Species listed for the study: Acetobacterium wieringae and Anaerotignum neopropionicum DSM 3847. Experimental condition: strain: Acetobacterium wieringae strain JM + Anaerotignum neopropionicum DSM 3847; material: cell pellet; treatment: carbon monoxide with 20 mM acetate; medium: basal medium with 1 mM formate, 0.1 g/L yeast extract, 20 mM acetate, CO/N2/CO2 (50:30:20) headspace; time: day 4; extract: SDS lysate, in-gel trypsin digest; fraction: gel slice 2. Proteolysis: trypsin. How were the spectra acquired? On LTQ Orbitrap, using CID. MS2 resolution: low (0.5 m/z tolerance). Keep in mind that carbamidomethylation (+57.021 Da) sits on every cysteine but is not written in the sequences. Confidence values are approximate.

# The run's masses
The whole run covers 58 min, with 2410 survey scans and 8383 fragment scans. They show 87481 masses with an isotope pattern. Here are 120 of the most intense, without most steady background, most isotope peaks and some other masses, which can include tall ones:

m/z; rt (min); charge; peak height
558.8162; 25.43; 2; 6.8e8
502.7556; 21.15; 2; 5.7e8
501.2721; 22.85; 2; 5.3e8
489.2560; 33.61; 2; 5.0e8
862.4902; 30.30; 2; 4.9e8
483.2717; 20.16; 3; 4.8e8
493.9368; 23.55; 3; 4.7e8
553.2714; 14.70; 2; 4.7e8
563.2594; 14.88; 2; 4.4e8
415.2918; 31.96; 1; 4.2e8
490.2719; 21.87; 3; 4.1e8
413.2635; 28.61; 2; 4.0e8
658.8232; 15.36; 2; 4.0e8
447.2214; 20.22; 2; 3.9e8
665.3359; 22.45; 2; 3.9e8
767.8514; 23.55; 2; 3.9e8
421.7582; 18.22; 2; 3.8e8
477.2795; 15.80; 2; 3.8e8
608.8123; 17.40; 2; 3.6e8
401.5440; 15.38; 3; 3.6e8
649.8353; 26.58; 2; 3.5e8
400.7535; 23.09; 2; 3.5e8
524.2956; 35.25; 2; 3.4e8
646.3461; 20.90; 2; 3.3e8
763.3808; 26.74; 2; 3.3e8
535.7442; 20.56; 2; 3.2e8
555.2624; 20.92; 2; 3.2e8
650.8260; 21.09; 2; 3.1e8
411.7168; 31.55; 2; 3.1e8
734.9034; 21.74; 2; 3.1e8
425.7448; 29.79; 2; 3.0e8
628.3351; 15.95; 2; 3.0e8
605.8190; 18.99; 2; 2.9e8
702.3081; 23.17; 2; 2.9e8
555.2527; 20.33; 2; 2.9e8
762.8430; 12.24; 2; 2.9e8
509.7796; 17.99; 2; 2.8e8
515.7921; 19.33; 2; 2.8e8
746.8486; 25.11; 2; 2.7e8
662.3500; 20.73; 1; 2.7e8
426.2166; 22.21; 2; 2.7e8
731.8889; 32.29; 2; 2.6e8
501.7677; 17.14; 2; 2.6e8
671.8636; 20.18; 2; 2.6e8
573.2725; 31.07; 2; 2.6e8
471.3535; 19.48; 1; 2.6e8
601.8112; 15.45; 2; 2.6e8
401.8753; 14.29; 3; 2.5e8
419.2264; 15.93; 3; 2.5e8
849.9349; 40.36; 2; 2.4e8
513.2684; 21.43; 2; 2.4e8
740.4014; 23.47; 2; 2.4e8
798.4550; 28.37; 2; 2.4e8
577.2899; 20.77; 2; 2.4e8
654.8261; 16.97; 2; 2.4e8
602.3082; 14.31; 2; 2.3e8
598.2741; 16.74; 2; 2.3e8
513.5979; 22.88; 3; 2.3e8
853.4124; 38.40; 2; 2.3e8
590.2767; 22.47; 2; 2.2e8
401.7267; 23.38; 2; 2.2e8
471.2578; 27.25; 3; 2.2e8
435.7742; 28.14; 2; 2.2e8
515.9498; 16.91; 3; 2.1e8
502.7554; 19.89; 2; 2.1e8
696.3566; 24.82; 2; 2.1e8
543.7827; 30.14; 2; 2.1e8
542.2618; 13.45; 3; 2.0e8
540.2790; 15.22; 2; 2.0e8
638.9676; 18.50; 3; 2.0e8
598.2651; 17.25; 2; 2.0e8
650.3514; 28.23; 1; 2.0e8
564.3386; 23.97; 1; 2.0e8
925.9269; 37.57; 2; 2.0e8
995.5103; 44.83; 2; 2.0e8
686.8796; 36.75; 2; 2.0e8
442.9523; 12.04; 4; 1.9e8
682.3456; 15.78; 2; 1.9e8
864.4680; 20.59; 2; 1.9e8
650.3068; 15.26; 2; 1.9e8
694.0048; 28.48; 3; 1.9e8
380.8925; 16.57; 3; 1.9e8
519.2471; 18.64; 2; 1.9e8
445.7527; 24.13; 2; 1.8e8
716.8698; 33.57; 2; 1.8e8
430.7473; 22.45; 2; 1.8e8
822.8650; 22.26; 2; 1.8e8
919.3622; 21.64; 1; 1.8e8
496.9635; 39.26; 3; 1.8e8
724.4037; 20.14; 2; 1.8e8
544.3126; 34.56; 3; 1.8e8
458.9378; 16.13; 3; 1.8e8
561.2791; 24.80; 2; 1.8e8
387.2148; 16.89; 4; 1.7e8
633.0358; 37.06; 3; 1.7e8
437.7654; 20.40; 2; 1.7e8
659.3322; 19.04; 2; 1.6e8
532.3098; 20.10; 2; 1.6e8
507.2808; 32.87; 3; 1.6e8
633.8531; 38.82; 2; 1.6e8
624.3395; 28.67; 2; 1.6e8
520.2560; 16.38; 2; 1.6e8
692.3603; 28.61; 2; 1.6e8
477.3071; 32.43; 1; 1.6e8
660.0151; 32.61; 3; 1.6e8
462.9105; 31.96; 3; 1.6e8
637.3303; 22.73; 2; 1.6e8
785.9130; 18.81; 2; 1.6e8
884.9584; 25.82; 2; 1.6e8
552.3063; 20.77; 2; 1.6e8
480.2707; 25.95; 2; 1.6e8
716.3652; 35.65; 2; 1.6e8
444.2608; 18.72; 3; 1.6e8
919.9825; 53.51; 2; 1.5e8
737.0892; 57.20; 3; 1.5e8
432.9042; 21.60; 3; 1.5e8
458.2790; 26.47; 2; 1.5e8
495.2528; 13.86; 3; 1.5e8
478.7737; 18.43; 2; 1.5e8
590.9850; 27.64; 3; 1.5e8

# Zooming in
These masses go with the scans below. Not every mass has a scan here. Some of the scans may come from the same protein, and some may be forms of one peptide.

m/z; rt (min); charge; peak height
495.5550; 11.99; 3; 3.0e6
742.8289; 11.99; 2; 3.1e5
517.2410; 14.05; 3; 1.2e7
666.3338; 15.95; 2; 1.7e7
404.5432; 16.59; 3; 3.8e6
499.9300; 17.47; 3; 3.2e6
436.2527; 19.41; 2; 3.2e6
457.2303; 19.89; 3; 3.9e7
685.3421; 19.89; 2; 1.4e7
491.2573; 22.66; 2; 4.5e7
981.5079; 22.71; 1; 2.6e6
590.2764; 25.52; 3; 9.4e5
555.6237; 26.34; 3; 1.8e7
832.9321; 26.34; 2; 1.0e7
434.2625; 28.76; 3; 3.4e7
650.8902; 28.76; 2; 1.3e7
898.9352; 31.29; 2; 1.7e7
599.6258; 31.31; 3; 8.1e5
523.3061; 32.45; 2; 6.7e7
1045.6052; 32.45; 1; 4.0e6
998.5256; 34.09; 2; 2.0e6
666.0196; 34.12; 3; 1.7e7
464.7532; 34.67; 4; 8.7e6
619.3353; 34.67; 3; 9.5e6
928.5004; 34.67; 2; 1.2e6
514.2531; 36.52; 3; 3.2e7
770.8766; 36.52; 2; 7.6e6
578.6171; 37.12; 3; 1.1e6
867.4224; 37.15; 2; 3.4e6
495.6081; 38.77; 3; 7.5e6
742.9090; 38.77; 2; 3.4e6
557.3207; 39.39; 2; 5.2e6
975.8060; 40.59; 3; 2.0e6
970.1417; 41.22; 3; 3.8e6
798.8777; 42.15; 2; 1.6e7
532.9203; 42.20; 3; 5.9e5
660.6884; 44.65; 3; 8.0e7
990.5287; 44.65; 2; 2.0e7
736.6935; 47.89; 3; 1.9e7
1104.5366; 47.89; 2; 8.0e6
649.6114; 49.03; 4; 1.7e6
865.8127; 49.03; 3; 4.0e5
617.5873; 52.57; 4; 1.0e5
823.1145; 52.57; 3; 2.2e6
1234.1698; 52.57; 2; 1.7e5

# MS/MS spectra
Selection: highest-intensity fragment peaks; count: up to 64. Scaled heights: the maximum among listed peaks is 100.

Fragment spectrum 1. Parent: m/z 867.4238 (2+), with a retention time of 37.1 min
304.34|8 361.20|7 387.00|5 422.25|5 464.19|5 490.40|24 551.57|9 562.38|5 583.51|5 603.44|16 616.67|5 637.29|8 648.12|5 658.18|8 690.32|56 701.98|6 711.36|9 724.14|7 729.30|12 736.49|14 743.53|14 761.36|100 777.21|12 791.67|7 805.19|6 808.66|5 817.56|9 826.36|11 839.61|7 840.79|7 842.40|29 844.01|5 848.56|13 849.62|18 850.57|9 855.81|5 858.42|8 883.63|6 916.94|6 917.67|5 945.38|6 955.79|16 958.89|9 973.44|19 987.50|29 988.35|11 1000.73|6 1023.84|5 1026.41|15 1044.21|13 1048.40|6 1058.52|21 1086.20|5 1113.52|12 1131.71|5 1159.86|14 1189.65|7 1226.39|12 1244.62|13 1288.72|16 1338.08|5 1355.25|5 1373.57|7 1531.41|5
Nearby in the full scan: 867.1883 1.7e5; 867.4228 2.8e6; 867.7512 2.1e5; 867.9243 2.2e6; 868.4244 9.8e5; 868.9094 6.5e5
What each peak is:
  304.34 y2
  361.20 y3
  490.40 y4
  603.44 y5
  690.32 y6
  761.36 y7
  987.50 y9
  1058.52 y10
  1288.72 y12
  973.44 b9
  1244.62 b12
  1373.57 b13
  658.18 b6-H2O
  729.30 b7-H2O
  842.40 b8-H2O
  1026.41 b10-H2O
  1113.52 b11-H2O
  945.38 a9
  858.42 parent-H2O++
  988.35 y9 isotope
Peptide candidates:
* VCGEETALIASLEGER (0.99)

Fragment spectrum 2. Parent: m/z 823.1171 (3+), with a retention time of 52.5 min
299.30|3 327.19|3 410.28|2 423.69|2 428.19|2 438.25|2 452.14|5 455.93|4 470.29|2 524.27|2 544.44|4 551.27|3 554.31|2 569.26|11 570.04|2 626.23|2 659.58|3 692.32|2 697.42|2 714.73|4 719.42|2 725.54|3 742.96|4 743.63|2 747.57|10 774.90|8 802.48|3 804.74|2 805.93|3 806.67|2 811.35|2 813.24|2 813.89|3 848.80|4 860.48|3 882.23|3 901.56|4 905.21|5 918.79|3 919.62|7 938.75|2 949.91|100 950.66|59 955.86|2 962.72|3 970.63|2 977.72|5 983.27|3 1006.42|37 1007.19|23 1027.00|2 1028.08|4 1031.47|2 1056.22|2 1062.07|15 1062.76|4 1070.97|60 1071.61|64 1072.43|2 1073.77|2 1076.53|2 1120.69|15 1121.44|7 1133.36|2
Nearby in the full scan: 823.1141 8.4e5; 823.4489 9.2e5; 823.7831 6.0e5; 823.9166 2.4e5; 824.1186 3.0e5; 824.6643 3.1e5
What each peak is:
  544.44 y6
  919.62 y9
  742.96 y14++
  949.91 y18++
  1006.42 y19++
  1070.97 y20++
  1120.69 y21++
  747.57 y21+++
  327.19 b4
  569.26 b6
  725.54 b14++
  774.90 b15++
  905.21 b17++
  962.72 b18++
  1062.07 y20-H2O++
  438.25 b5-H2O
  551.27 b6-H2O
Peptide candidates:
* GGLVEIPM(ox)GLTLHDVIFDIGGGIK (0.99)

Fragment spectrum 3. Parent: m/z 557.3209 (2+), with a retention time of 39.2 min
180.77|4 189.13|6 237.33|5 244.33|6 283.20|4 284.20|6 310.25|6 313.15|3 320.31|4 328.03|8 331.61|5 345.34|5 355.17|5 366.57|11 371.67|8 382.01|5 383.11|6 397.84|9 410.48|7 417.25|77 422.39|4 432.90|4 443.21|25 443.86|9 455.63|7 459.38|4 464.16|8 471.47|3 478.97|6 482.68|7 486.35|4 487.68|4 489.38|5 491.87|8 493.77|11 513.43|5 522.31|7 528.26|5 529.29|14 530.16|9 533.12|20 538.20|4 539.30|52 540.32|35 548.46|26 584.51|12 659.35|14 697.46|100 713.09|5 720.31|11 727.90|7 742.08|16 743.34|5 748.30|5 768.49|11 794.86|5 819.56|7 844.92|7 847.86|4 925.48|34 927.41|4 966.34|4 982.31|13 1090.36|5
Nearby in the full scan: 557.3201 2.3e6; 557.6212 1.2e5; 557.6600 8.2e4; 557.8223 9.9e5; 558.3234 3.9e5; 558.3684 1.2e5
What each peak is:
  189.13 y2
  320.31 y3
  417.25 y4
  659.35 y6
  584.51 b6
  697.46 b7
  397.84 b8++
  925.48 b9
  491.87 b10++
  548.46 parent-H2O++
Peptide candidates:
* KGGLVEIPMGL (0.99)

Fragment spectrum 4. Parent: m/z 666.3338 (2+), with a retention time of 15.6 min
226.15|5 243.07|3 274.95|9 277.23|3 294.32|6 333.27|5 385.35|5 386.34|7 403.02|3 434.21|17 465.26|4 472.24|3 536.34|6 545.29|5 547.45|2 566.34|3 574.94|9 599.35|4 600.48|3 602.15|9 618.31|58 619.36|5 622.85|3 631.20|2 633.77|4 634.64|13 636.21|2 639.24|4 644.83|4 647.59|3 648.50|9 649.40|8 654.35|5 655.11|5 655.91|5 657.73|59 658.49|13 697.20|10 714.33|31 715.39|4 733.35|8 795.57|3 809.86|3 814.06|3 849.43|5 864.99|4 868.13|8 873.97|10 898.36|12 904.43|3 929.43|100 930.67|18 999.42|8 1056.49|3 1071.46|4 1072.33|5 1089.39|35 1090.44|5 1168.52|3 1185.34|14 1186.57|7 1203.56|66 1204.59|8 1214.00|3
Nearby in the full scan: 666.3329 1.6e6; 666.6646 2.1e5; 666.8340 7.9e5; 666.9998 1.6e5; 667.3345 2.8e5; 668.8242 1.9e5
What each peak is:
  333.27 y3
  434.21 y4
  618.31 y6
  733.35 y7
  929.43 y9
  465.26 y9++
  1089.39 y10
  545.29 y10++
  1203.56 y11
  602.15 y11++
  243.07 b2
  403.02 b3
  599.35 b5
  714.33 b6
  898.36 b8
  999.42 b9
  1056.49 b10
  1071.46 y10-H2O
  226.15 b2-NH3
  697.20 b6-NH3
  1168.52 b11-NH3
  472.24 a4
  619.36 y6 isotope
  1090.44 y10 isotope
  1204.59 y11 isotope
Peptide candidates:
* KNCPVDAITGEK (0.99)

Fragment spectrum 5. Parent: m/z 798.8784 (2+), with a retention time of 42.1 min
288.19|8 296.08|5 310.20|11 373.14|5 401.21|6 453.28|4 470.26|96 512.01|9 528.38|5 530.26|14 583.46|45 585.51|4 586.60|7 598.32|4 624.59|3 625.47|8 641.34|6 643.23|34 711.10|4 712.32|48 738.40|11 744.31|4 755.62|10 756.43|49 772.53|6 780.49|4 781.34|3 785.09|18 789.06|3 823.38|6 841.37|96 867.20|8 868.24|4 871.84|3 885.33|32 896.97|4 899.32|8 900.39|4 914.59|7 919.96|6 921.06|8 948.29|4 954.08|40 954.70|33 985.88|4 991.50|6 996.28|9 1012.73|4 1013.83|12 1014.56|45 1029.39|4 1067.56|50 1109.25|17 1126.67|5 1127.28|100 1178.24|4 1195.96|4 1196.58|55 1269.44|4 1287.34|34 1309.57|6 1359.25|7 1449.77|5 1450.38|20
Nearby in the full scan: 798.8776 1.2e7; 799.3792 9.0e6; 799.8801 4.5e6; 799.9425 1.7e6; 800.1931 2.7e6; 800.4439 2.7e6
What each peak is:
  310.20 y2
  470.26 y3
  583.46 y4
  712.32 y5
  841.37 y6
  954.70 y7
  1067.56 y8
  1196.58 y9
  1309.57 y10
  288.19 b3
  401.21 b4
  530.26 b5
  643.23 b6
  756.43 b7
  885.33 b8
  1014.56 b9
  1287.34 b11
  1450.38 b12
  453.28 y3-NH3
  823.38 y6-H2O
  512.01 b5-H2O
  625.47 b6-H2O
  738.40 b7-H2O
  996.28 b9-H2O
  1269.44 b11-H2O
  373.14 a4
Peptide candidates:
* DGDIELLEELCYK (0.99)

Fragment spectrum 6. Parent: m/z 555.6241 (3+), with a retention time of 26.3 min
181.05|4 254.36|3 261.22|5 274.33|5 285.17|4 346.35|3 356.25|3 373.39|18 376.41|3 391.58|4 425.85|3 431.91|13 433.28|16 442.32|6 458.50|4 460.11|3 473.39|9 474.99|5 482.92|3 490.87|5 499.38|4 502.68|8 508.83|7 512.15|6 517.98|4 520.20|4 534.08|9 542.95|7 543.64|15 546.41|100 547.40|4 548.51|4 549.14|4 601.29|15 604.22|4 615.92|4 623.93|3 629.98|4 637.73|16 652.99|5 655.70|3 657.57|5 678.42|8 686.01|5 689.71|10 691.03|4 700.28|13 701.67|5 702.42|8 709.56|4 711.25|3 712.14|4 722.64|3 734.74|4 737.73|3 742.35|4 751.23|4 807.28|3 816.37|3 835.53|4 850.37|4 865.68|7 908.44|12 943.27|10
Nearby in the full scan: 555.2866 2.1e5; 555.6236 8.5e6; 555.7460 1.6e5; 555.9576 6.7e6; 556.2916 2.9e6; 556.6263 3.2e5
What each peak is:
  373.39 y3
  601.29 y5
  702.42 y6
  865.68 y7
  433.28 y7++
  709.56 y12++
  376.41 b3
  473.39 b4
Peptide candidates:
* SCKPLLTYTIDPEK (0.95)

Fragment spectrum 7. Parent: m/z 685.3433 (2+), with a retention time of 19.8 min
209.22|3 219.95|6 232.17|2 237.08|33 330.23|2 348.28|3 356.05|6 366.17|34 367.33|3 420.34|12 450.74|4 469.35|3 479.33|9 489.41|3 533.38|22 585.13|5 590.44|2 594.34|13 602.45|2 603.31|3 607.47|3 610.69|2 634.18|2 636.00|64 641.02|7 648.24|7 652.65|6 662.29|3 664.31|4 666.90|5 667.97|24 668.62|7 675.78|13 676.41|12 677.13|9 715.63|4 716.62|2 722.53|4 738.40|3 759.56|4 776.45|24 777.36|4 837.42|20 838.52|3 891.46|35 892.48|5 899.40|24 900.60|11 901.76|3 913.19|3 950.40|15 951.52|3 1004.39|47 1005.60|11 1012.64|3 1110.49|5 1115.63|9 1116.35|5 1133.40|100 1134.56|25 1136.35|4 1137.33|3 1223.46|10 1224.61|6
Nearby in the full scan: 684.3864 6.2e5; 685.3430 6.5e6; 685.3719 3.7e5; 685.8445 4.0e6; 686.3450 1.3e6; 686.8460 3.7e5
What each peak is:
  420.34 y3
  533.38 y4
  648.24 y5
  776.45 y6
  891.46 y7
  1004.39 y8
  1133.40 y9
  636.00 y10++
  237.08 b2
  366.17 b3
  479.33 b4
  594.34 b5
  722.53 b6
  837.42 b7
  950.40 b8
  1110.49 b9
  1223.46 b10
  1115.63 y9-H2O
  348.28 b3-H2O
  209.22 a2
  676.41 parent-H2O++
  367.33 b3 isotope
  777.36 y6 isotope
  838.52 b7 isotope
  892.48 y7 isotope
  951.52 b8 isotope
  1134.56 y9 isotope
  1224.61 b10 isotope
Peptide candidates:
* VHEIDQDICIK (0.99)

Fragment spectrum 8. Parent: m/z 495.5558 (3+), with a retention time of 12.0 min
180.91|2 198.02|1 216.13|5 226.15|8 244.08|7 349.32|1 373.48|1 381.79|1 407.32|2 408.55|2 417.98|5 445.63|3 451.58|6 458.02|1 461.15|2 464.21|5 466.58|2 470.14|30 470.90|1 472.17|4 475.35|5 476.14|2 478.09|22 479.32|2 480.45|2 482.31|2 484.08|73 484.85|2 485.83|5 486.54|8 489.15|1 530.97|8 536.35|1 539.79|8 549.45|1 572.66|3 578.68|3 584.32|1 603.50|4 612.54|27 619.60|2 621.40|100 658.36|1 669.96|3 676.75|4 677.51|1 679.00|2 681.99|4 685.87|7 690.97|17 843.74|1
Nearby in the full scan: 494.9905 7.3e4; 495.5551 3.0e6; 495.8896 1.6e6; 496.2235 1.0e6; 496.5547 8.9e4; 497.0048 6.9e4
What each peak is:
  417.98 y6++
  475.35 y7++
  539.79 y8++
  621.40 y9++
  685.87 y10++
  244.08 b2
  669.96 b10++
  612.54 y9-H2O++
  226.15 b2-H2O
  216.13 a2
Peptide candidates:
* NEYEDHIYHHK (0.99)

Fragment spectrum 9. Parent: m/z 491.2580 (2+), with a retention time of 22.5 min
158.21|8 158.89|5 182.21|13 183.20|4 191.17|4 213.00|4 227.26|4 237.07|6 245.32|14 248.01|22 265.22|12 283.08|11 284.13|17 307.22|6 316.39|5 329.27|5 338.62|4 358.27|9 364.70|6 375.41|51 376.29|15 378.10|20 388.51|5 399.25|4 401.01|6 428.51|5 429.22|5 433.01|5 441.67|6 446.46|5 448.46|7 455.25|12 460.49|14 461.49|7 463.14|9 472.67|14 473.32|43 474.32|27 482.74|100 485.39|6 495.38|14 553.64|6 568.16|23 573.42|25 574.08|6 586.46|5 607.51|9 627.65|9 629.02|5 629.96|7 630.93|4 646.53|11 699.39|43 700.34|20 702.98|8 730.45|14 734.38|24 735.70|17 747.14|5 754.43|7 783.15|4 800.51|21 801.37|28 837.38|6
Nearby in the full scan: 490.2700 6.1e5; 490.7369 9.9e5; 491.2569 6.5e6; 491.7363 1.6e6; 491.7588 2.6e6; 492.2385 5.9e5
What each peak is:
  182.21 y1
  283.08 y2
  734.38 y6
  248.01 b2
  473.32 b4
  586.46 b5
  699.39 b6
  800.51 b7
  265.22 y2-H2O
  358.27 b3-H2O
  455.25 b4-H2O
  482.74 parent-H2O++
  700.34 b6 isotope
Peptide candidates:
* SCKPLLTY (0.98)

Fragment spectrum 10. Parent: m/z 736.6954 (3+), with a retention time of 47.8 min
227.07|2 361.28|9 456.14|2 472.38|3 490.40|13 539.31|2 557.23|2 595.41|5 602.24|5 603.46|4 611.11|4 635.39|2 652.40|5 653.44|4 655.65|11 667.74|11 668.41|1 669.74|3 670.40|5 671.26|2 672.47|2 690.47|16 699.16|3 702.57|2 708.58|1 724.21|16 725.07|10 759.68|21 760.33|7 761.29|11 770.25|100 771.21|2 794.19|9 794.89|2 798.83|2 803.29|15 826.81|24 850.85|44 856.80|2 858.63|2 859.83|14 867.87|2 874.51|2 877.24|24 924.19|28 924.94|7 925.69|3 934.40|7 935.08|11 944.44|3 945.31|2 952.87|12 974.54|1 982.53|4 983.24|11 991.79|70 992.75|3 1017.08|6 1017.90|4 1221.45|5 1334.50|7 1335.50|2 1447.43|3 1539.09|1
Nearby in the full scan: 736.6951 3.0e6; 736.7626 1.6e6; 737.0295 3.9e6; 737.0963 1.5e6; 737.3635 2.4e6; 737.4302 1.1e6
Relative to scan 1, this peptide measures about 474.23 Da heavier. The peaks in common include scan 1's y3, y4, y6 and y7.
What each peak is:
  361.28 y3
  490.40 y4
  690.47 y6
  761.29 y7
  874.51 y8
  1221.45 b13
  1334.50 b14
  667.74 b14++
  724.21 b15++
  759.68 b16++
  803.29 b17++
  859.83 b18++
  952.87 b20++
  472.38 y4-H2O
  672.47 y6-H2O
  602.24 b13-H2O++
  850.85 b18-H2O++
  1335.50 b14 isotope
Peptide candidates:
* AGAGAFVCGEETALIASLEGER (0.90)

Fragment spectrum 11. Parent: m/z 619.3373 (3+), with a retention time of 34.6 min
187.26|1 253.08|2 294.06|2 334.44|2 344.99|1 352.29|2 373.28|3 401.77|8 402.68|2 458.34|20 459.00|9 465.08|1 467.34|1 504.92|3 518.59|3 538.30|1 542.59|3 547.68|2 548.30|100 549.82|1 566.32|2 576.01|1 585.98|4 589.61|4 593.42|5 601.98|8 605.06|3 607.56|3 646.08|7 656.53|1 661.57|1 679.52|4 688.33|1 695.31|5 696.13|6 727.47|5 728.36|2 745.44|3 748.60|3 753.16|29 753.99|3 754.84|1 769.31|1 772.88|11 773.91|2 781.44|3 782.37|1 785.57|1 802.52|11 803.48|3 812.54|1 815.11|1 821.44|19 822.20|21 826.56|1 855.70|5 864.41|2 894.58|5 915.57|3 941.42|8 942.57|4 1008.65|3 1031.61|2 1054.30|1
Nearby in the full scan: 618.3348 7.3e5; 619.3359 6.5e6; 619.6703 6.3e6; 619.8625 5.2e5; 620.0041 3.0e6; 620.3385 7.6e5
What each peak is:
  745.44 y7
  802.52 y8
  401.77 y8++
  915.57 y9
  458.34 y9++
  589.61 y11++
  646.08 y12++
  753.16 y14++
  821.44 y15++
  566.32 b5
  679.52 b6
  941.42 b8
  855.70 b16++
  727.47 y7-H2O
  548.30 y15+++ or b5-H2O
  728.36 y7-H2O isotope
  803.48 y8 isotope
  942.57 b8 isotope
Peptide candidates:
* TLHDVIFDIGGGIKQDK (0.99)

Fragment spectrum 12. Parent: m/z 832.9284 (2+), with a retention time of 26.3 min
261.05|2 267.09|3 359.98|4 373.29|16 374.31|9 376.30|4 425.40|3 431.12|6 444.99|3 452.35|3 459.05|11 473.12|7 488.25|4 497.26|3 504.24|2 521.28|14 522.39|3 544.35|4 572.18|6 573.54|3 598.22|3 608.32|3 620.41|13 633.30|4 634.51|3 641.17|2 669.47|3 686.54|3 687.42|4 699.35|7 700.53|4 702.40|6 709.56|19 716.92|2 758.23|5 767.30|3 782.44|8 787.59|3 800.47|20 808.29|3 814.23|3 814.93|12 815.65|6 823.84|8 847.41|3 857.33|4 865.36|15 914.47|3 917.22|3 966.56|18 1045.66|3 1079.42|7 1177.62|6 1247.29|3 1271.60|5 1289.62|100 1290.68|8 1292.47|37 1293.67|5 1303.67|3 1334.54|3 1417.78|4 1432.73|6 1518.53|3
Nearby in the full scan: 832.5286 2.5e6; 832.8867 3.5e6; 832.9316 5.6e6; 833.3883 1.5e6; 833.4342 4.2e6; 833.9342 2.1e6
Same neutral mass as scan 6, at another charge and at about the same time. The peaks in common include that scan's b3, b4, y3, y6, y7 and y12++.
What each peak is:
  373.29 y3
  488.25 y4
  702.40 y6
  865.36 y7
  966.56 y8
  1079.42 y9
  1289.62 y11
  1417.78 y12
  709.56 y12++
  376.30 b3
  473.12 b4
  699.35 b6
  800.47 b7
  1177.62 b10
  1292.47 b11
  1518.53 b13
  847.41 y7-H2O
  1271.60 y11-H2O
  782.44 b7-H2O
  1290.68 y11 isotope
  1293.67 b11 isotope
Peptide candidates:
* SCKPLLTYTIDPEK (0.99)

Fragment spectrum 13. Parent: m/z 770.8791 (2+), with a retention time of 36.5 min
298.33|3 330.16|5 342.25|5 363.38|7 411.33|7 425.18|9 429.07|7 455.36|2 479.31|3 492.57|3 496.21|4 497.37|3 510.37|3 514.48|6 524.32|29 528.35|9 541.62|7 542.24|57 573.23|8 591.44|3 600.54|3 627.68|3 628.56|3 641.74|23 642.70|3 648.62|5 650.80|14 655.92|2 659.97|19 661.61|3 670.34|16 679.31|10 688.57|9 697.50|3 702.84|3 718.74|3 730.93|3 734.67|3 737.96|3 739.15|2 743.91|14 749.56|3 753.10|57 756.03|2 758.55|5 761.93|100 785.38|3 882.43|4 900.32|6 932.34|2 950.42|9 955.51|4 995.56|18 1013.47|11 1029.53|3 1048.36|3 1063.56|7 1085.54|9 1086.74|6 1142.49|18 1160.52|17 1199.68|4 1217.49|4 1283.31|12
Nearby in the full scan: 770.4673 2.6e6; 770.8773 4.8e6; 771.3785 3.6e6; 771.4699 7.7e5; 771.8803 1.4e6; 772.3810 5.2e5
What each peak is:
  528.35 y5
  950.42 y9
  1063.56 y10
  1283.31 y12
  591.44 b5
  785.38 b7
  900.32 b8
  1013.47 b9
  1160.52 b10
  1217.49 b11
  659.97 b12++
  688.57 b13++
  510.37 y5-H2O
  932.34 y9-H2O
  573.23 b5-H2O
  882.43 b8-H2O
  995.56 b9-H2O
  1142.49 b10-H2O
  1199.68 b11-H2O
  761.93 parent-H2O++
Peptide candidates:
* EKGYLGHDIFGTGF (0.99)

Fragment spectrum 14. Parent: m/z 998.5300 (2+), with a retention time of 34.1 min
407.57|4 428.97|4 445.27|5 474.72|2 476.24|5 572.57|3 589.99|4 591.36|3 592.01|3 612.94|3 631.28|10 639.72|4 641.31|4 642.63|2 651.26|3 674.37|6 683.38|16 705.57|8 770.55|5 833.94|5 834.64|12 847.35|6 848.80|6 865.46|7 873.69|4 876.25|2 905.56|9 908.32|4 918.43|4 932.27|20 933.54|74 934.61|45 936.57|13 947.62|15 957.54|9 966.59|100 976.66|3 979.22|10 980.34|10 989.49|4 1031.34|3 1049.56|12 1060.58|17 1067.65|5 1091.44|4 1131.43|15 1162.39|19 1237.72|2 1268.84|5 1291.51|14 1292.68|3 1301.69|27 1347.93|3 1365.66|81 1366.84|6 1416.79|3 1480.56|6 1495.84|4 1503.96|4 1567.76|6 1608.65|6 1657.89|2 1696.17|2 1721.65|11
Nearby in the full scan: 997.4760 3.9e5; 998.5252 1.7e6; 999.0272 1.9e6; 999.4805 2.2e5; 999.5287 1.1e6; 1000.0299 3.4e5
What each peak is:
  705.57 y7
  834.64 y8
  947.62 y9
  1060.58 y10
  1131.43 y11
  1268.84 y12
  1365.66 y13
  683.38 y13++
  1567.76 y15
  905.56 y17++
  631.28 b6
  865.46 b8
  936.57 b9
  1049.56 b10
  1162.39 b11
  1291.51 b12
  1495.84 b14
  1608.65 b15
  1721.65 b16
  847.35 b8-H2O
  918.43 b9-H2O
  989.49 parent-H2O++
  1292.68 b12 isotope
  1366.84 y13 isotope
Peptide candidates:
* SVLESDPHALIEGM(ox)LIGAK (0.99)

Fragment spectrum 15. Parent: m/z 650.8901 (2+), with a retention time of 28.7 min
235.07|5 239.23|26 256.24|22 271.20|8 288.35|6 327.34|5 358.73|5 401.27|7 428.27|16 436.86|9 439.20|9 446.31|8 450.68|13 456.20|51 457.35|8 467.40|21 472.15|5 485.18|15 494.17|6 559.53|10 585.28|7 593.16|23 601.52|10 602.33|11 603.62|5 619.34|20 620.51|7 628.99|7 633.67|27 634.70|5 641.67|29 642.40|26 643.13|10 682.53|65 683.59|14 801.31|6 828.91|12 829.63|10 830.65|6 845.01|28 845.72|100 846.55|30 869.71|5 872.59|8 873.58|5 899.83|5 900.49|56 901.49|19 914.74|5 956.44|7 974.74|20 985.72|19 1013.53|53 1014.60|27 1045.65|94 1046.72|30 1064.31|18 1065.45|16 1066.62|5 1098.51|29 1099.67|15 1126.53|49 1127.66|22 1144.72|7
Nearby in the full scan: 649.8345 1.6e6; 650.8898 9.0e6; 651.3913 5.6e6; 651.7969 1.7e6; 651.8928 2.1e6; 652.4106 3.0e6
What each peak is:
  288.35 y2
  401.27 y3
  585.28 y5
  682.53 y6
  845.72 y7
  974.74 y8
  1045.65 y9
  256.24 b2
  327.34 b3
  456.20 b4
  619.34 b5
  829.63 b7
  900.49 b8
  1013.53 b9
  1126.53 b10
  271.20 y2-NH3
  239.23 b2-NH3
  439.20 b4-NH3
  602.33 b5-NH3
  428.27 a4
  872.59 a8
  601.52 y10++ or b5-H2O
  457.35 b4 isotope
  620.51 b5 isotope
  683.59 y6 isotope
  830.65 b7 isotope
  846.55 y7 isotope
  901.49 b8 isotope
  1014.60 b9 isotope
  1046.72 y9 isotope
  1127.66 b10 isotope
Peptide candidates:
* VRAEYPLAIIR (0.99)

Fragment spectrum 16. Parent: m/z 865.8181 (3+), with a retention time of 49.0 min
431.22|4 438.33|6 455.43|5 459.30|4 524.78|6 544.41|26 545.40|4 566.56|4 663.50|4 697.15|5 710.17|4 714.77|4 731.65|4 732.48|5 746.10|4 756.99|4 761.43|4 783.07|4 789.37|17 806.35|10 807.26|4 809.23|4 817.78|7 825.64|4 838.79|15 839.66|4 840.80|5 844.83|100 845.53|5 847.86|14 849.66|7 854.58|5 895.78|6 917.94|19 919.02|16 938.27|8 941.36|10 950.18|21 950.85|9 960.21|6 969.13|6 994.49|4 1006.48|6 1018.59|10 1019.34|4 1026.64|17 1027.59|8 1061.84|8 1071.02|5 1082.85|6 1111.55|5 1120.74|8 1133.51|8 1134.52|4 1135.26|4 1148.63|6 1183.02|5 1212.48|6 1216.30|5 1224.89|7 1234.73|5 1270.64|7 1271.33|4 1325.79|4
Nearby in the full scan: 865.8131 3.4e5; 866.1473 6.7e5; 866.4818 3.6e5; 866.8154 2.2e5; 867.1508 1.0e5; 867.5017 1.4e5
Relative to scan 2, the neutral mass is about 128.10 Da heavier. The peaks in common include that scan's y6, y18++, y19++, y20++ and y21++. Moved by the same mass, divided by the ion's charge: scan 2's b4 to 455.43 (b5 here), b15++ to 838.79 (b16++ here), b17++ to 969.13 (b18++ here), b18++ to 1026.64 (b19++ here).
What each peak is:
  431.22 y5
  544.41 y6
  806.35 y8
  1018.59 y10
  1133.51 y11
  1270.64 y12
  950.18 y18++
  1006.48 y19++
  1071.02 y20++
  1120.74 y21++
  455.43 b5
  941.36 b9
  1212.48 b12
  1325.79 b13
  663.50 b13++
  838.79 b16++
  969.13 b18++
  1026.64 b19++
  789.37 b15++ or y8-NH3
  545.40 y6 isotope
  807.26 y8 isotope
  1134.52 y11 isotope
Peptide candidates:
* KGGLVEIPM(ox)GLTLHDVIFDIGGGIK (0.99)

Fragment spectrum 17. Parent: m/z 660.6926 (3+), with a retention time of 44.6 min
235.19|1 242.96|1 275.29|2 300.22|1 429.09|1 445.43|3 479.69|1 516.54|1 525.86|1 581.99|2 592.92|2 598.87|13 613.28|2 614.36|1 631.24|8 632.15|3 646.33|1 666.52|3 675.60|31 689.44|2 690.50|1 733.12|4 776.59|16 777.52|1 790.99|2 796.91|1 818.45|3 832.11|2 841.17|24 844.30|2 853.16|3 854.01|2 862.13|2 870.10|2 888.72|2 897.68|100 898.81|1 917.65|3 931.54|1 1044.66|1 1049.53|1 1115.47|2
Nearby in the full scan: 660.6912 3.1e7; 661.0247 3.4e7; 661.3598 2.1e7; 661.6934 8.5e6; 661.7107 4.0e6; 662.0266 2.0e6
Compared with scan 14, the neutral mass is about 15.99 Da lighter. Shared peaks include that scan's b6. Shifted by that mass, divided by the ion's charge: scan 14's y7 to 689.44, y8 to 818.45, y13++ to 675.60, y17++ to 897.68.
What each peak is:
  689.44 y7
  818.45 y8
  675.60 y13++
  733.12 y14++
  776.59 y15++
  841.17 y16++
  897.68 y17++
  598.87 y17+++
  631.24 b6
  917.65 b18++
  832.11 y16-H2O++
  632.15 b6 isotope
  690.50 y7 isotope
Peptide candidates:
* SVLESDPHALIEGMLIGAK (0.90)

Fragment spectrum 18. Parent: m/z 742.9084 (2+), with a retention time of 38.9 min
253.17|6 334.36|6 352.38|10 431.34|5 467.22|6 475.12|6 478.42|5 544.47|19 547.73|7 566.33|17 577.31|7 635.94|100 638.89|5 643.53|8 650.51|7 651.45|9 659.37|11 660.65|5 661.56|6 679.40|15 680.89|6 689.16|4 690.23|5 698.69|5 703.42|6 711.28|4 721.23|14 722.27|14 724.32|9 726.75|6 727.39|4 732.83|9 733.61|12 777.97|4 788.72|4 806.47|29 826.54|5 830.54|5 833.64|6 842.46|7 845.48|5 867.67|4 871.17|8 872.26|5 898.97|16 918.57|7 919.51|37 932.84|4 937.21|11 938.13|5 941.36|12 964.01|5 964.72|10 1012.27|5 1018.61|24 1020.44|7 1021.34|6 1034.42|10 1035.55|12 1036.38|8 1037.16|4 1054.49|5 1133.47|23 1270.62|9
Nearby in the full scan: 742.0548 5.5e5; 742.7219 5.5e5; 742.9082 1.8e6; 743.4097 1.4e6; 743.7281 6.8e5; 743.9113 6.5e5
Relative to scan 11, the neutral mass is about 371.19 Da lighter. Shared peaks include that scan's b5, b6 and b8. Moved by the same mass, divided by the ion's charge: that scan's y8 to 431.34 (y5 here), y9 to 544.47 (y6 here), y15++ to 635.94 (y12++ here).
What each peak is:
  431.34 y5
  544.47 y6
  659.37 y7
  806.47 y8
  919.51 y9
  1018.61 y10
  1270.62 y12
  635.94 y12++
  352.38 b3
  467.22 b4
  566.33 b5
  679.40 b6
  826.54 b7
  941.36 b8
  1054.49 b9
  651.45 a6
Peptide candidates:
* TLHDVIFDIGGGIK (0.99)

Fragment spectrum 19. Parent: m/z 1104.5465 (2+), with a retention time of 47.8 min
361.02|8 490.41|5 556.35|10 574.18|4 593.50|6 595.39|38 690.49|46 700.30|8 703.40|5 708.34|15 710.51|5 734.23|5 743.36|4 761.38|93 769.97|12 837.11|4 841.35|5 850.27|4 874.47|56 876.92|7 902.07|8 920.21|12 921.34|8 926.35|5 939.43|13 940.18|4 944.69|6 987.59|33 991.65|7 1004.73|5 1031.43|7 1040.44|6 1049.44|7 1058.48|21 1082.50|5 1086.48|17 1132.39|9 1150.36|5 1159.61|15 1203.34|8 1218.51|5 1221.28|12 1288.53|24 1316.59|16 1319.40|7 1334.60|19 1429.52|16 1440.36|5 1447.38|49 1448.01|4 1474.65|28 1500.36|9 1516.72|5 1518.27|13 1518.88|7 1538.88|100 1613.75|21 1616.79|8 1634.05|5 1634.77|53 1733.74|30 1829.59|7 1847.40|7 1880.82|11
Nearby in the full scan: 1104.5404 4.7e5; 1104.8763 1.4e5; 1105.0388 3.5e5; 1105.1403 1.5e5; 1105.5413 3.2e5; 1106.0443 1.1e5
Same neutral mass as scan 10, in a different charge state and at about the same time. The peaks in common include that scan's b13, b14, y3, y6, y7 and y8.
What each peak is:
  361.02 y3
  690.49 y6
  761.38 y7
  874.47 y8
  987.59 y9
  1058.48 y10
  1159.61 y11
  1288.53 y12
  1474.65 y14
  1634.77 y15
  1733.74 y16
  1880.82 y17
  574.18 b7
  734.23 b8
  920.21 b10
  1049.44 b11
  1150.36 b12
  1221.28 b13
  1334.60 b14
  1447.38 b15
  1518.88 b16
  743.36 y7-H2O
  700.30 y13-H2O++
  1616.79 y15-H2O
  556.35 b7-H2O
  902.07 b10-H2O
  1132.39 b12-H2O
  1203.34 b13-H2O
  1316.59 b14-H2O
  1429.52 b15-H2O
  1829.59 b19-H2O
  921.34 b10 isotope
Peptide candidates:
* AGAGAFVCGEETALIASLEGER (0.90)

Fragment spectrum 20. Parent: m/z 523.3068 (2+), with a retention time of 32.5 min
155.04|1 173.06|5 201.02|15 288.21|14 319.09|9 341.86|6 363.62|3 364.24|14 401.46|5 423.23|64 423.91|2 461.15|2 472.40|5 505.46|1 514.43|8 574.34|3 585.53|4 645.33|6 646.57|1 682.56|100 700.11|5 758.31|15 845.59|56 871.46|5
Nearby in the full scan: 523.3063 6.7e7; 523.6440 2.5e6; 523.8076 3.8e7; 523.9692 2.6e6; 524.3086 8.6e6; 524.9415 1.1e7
Relative to scan 15, the neutral mass is about 255.17 Da lighter. Shared peaks include scan 15's y2, y3, y5, y6 and y7. Shifted by that mass: scan 15's b4 to 201.02 (b2 here), b5 to 364.24 (b3 here), b7 to 574.34 (b5 here), b8 to 645.33 (b6 here), b9 to 758.31 (b7 here).
What each peak is:
  288.21 y2
  401.46 y3
  472.40 y4
  585.53 y5
  682.56 y6
  341.86 y6++
  845.59 y7
  423.23 y7++
  201.02 b2
  364.24 b3
  461.15 b4
  574.34 b5
  645.33 b6
  758.31 b7
  871.46 b8
  173.06 a2
  514.43 parent-H2O++
Peptide candidates:
* AEYPLAIIR (0.99)

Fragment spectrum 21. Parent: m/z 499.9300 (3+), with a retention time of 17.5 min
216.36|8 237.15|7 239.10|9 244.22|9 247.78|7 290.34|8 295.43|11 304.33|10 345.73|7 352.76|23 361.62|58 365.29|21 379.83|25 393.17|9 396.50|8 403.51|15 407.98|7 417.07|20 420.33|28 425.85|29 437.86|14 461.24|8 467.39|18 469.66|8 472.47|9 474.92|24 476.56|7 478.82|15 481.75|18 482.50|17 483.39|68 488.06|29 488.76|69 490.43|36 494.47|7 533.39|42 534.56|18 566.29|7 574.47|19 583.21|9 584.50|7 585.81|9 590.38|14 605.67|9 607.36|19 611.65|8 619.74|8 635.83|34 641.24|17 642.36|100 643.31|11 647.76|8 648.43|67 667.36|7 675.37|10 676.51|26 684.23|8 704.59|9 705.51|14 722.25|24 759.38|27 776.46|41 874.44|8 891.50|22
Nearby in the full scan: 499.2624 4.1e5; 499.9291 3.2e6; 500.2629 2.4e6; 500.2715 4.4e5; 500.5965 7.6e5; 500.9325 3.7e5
Compared with scan 7, the neutral mass is about 128.10 Da heavier. The peaks in common include that scan's y3, y4, y5, y6, y7 and y10++. Moved by the same mass: that scan's b2 to 365.29 (b3 here), b4 to 607.36 (b5 here).
What each peak is:
  420.33 y3
  533.39 y4
  648.43 y5
  776.46 y6
  891.50 y7
  635.83 y10++
  365.29 b3
  247.78 b4++
  607.36 b5
  304.33 b5++
  361.62 b6++
  425.85 b7++
  483.39 b8++
  874.44 y7-NH3
  590.38 b5-NH3
  352.76 b6-H2O++
  667.36 b11-H2O++
  676.51 b11++ or y11-H2O++
  534.56 y4 isotope
Peptide candidates:
* KVHEIDQDICIK (0.99)

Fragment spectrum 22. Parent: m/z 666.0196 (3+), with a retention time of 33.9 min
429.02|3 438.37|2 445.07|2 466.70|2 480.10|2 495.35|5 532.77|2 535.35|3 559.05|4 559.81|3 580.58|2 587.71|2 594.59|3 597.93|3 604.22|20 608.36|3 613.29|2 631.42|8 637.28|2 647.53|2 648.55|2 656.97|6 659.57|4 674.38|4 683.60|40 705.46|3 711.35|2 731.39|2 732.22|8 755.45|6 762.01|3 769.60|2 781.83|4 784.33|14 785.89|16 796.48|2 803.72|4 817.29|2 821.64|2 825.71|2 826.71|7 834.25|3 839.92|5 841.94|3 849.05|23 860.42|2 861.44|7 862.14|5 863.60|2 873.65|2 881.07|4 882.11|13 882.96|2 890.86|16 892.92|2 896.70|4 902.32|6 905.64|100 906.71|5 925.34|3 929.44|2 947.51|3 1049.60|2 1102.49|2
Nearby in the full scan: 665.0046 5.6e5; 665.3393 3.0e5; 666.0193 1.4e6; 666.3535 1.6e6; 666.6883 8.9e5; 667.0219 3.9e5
The same neutral mass as scan 14, at another charge and at about the same time. The peaks in common include that scan's b10, y7, y9, y13++ and y17++.
What each peak is:
  705.46 y7
  947.51 y9
  683.60 y13++
  784.33 y15++
  849.05 y16++
  905.64 y17++
  604.22 y17+++
  1049.60 b10
  861.44 b16++
  732.22 y14-H2O++ or y14-NH3++
Peptide candidates:
* SVLESDPHALIEGM(ox)LIGAK (0.98)

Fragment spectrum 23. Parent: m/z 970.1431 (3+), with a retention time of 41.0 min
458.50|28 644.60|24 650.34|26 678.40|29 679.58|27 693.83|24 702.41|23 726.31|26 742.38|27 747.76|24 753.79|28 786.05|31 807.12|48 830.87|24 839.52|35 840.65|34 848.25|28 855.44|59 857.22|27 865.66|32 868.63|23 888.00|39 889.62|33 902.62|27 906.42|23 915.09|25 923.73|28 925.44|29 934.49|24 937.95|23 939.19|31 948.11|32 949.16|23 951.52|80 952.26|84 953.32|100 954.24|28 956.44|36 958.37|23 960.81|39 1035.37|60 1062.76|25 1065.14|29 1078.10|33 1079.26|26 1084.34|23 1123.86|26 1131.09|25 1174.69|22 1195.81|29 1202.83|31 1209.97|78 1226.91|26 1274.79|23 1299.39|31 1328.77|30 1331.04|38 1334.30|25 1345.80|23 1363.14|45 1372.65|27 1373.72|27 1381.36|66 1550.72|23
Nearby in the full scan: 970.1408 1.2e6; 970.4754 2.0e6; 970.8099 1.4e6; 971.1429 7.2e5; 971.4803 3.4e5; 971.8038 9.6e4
What each peak is:
  839.52 y7
  952.26 y8
  889.62 y16++
  1299.39 b14
  650.34 b14++
  693.83 b15++
  807.12 b17++
  915.09 b19++
  1035.37 b21++
  1174.69 b23++
  1209.97 b24++
  1274.79 b25++
  1331.04 b26++
  1381.36 b27++
  726.31 b8-H2O
  855.44 b18-H2O++
  1372.65 b27-H2O++
Peptide candidates:
* AVQM(ox)GGPSGGCIPASLLDTQIDYAEITK (0.60)
* something unlisted (0.40)

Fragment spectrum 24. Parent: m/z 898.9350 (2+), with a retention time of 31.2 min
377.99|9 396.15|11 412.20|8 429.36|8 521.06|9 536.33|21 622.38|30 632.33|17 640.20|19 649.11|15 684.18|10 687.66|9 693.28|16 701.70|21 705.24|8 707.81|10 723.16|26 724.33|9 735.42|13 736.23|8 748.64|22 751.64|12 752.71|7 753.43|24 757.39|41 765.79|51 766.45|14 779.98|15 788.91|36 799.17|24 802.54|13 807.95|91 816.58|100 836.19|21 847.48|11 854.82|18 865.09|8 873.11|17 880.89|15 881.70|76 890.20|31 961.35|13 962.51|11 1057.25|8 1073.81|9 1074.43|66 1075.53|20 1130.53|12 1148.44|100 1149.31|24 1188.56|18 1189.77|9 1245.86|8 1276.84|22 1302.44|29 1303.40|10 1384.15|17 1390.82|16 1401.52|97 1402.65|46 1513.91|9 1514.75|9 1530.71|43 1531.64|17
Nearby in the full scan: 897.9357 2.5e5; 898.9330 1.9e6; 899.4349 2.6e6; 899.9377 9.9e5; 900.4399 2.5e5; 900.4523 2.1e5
What each peak is:
  396.15 y3
  723.16 y6
  836.19 y7
  1148.44 y10
  788.91 y13++
  521.06 b4
  649.11 b5
  847.48 b7
  961.35 b8
  1074.43 b9
  1188.56 b10
  1302.44 b11
  1401.52 b12
  1530.71 b13
  765.79 b13++
  816.58 b14++
  377.99 y3-H2O
  705.24 y6-H2O
  632.33 b5-NH3
  1057.25 b9-NH3
  890.20 parent-H2O++
  724.33 y6 isotope
  1075.53 b9 isotope
  1149.31 y10 isotope
  1303.40 b11 isotope
  1402.65 b12 isotope
  1531.64 b13 isotope
Peptide candidates:
* GYWNKPTNINNVETF (0.99)

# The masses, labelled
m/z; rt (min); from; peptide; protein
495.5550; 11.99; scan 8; NEYEDHIYHHK; NADH-quinone oxidoreductase subunit NuoF (A0A5D0WX77)
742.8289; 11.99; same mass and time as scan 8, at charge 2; NEYEDHIYHHK; NADH-quinone oxidoreductase subunit NuoF (A0A5D0WX77)
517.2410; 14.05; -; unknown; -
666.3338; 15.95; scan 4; KNCPVDAITGEK; NADH-quinone oxidoreductase subunit NuoF (A0A5D0WX77)
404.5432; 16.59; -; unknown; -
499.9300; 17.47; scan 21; KVHEIDQDICIK; NADH-quinone oxidoreductase subunit NuoF (A0A5D0WX77)
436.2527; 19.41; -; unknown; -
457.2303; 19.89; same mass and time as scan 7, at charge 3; VHEIDQDICIK; NADH-quinone oxidoreductase subunit NuoF (A0A5D0WX77)
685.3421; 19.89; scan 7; VHEIDQDICIK; NADH-quinone oxidoreductase subunit NuoF (A0A5D0WX77)
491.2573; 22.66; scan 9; SCKPLLTY; NADH-quinone oxidoreductase subunit NuoF (A0A5D0WX77)
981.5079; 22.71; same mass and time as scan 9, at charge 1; SCKPLLTY; NADH-quinone oxidoreductase subunit NuoF (A0A5D0WX77)
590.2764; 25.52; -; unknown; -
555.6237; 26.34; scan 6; SCKPLLTYTIDPEK; NADH-quinone oxidoreductase subunit NuoF (A0A5D0WX77)
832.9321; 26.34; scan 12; SCKPLLTYTIDPEK; NADH-quinone oxidoreductase subunit NuoF (A0A5D0WX77)
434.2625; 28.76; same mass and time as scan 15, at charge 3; VRAEYPLAIIR; NADH-quinone oxidoreductase subunit NuoF (A0A5D0WX77)
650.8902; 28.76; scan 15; VRAEYPLAIIR; NADH-quinone oxidoreductase subunit NuoF (A0A5D0WX77)
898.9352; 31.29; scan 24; GYWNKPTNINNVETF; NADH-quinone oxidoreductase subunit NuoF (A0A5D0WX77)
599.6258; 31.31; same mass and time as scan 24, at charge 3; GYWNKPTNINNVETF; NADH-quinone oxidoreductase subunit NuoF (A0A5D0WX77)
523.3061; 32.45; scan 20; AEYPLAIIR; NADH-quinone oxidoreductase subunit NuoF (A0A5D0WX77)
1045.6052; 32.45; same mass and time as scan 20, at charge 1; AEYPLAIIR; NADH-quinone oxidoreductase subunit NuoF (A0A5D0WX77)
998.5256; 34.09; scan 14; SVLESDPHALIEGM(ox)LIGAK; NADH-quinone oxidoreductase subunit NuoF (A0A5D0WX77)
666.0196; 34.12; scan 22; SVLESDPHALIEGM(ox)LIGAK; NADH-quinone oxidoreductase subunit NuoF (A0A5D0WX77)
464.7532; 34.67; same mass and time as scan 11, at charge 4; TLHDVIFDIGGGIKQDK; NADH-quinone oxidoreductase subunit NuoF (A0A5D0WX77)
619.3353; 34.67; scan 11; TLHDVIFDIGGGIKQDK; NADH-quinone oxidoreductase subunit NuoF (A0A5D0WX77)
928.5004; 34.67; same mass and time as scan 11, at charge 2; TLHDVIFDIGGGIKQDK; NADH-quinone oxidoreductase subunit NuoF (A0A5D0WX77)
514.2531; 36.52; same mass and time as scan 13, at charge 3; EKGYLGHDIFGTGF; NADH-quinone oxidoreductase subunit NuoF (A0A5D0WX77)
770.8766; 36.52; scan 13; EKGYLGHDIFGTGF; NADH-quinone oxidoreductase subunit NuoF (A0A5D0WX77)
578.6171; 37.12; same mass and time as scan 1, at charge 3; VCGEETALIASLEGER; NADH-quinone oxidoreductase subunit NuoF (A0A5D0WX77)
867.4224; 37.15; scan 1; VCGEETALIASLEGER; NADH-quinone oxidoreductase subunit NuoF (A0A5D0WX77)
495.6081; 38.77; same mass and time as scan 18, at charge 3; TLHDVIFDIGGGIK; NADH-quinone oxidoreductase subunit NuoF (A0A5D0WX77)
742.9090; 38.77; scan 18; TLHDVIFDIGGGIK; NADH-quinone oxidoreductase subunit NuoF (A0A5D0WX77)
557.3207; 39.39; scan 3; KGGLVEIPMGL; NADH-quinone oxidoreductase subunit NuoF (A0A5D0WX77)
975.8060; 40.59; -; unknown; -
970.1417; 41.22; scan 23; AVQM(ox)GGPSGGCIPASLLDTQIDYAEITK (uncertain); NADH-quinone oxidoreductase subunit NuoF (A0A5D0WX77), if the peptide is right
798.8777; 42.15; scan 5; DGDIELLEELCYK; NADH-quinone oxidoreductase subunit NuoF (A0A5D0WX77)
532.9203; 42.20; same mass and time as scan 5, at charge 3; DGDIELLEELCYK; NADH-quinone oxidoreductase subunit NuoF (A0A5D0WX77)
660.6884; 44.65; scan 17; SVLESDPHALIEGMLIGAK; NADH-quinone oxidoreductase subunit NuoF (A0A5D0WX77)
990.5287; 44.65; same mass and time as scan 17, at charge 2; SVLESDPHALIEGMLIGAK; NADH-quinone oxidoreductase subunit NuoF (A0A5D0WX77)
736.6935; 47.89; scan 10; AGAGAFVCGEETALIASLEGER; NADH-quinone oxidoreductase subunit NuoF (A0A5D0WX77)
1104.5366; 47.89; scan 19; AGAGAFVCGEETALIASLEGER; NADH-quinone oxidoreductase subunit NuoF (A0A5D0WX77)
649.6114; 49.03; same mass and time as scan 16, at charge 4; KGGLVEIPM(ox)GLTLHDVIFDIGGGIK; NADH-quinone oxidoreductase subunit NuoF (A0A5D0WX77)
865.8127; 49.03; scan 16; KGGLVEIPM(ox)GLTLHDVIFDIGGGIK; NADH-quinone oxidoreductase subunit NuoF (A0A5D0WX77)
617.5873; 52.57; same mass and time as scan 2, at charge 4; GGLVEIPM(ox)GLTLHDVIFDIGGGIK; NADH-quinone oxidoreductase subunit NuoF (A0A5D0WX77)
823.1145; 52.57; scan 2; GGLVEIPM(ox)GLTLHDVIFDIGGGIK; NADH-quinone oxidoreductase subunit NuoF (A0A5D0WX77)
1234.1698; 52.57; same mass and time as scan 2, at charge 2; GGLVEIPM(ox)GLTLHDVIFDIGGGIK; NADH-quinone oxidoreductase subunit NuoF (A0A5D0WX77)

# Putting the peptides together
- Scans 1, 2, 3, 4, 5, 6, 7, 8, 9, 10, 11, 12, 13, 14, 15, 16, 17, 18, 19, 20, 21, 22 and 24: 19 peptides of NADH-quinone oxidoreductase subunit NuoF (FXB42_01830, A0A5D0WX77). These scans cover residues 193-211, 222-232, 242-255, 263-284, 298-312, 348-375, 468-480, 506-516, 521-534, 543-554 and 556-567 of its 583 residues. Scan 23 may belong here too.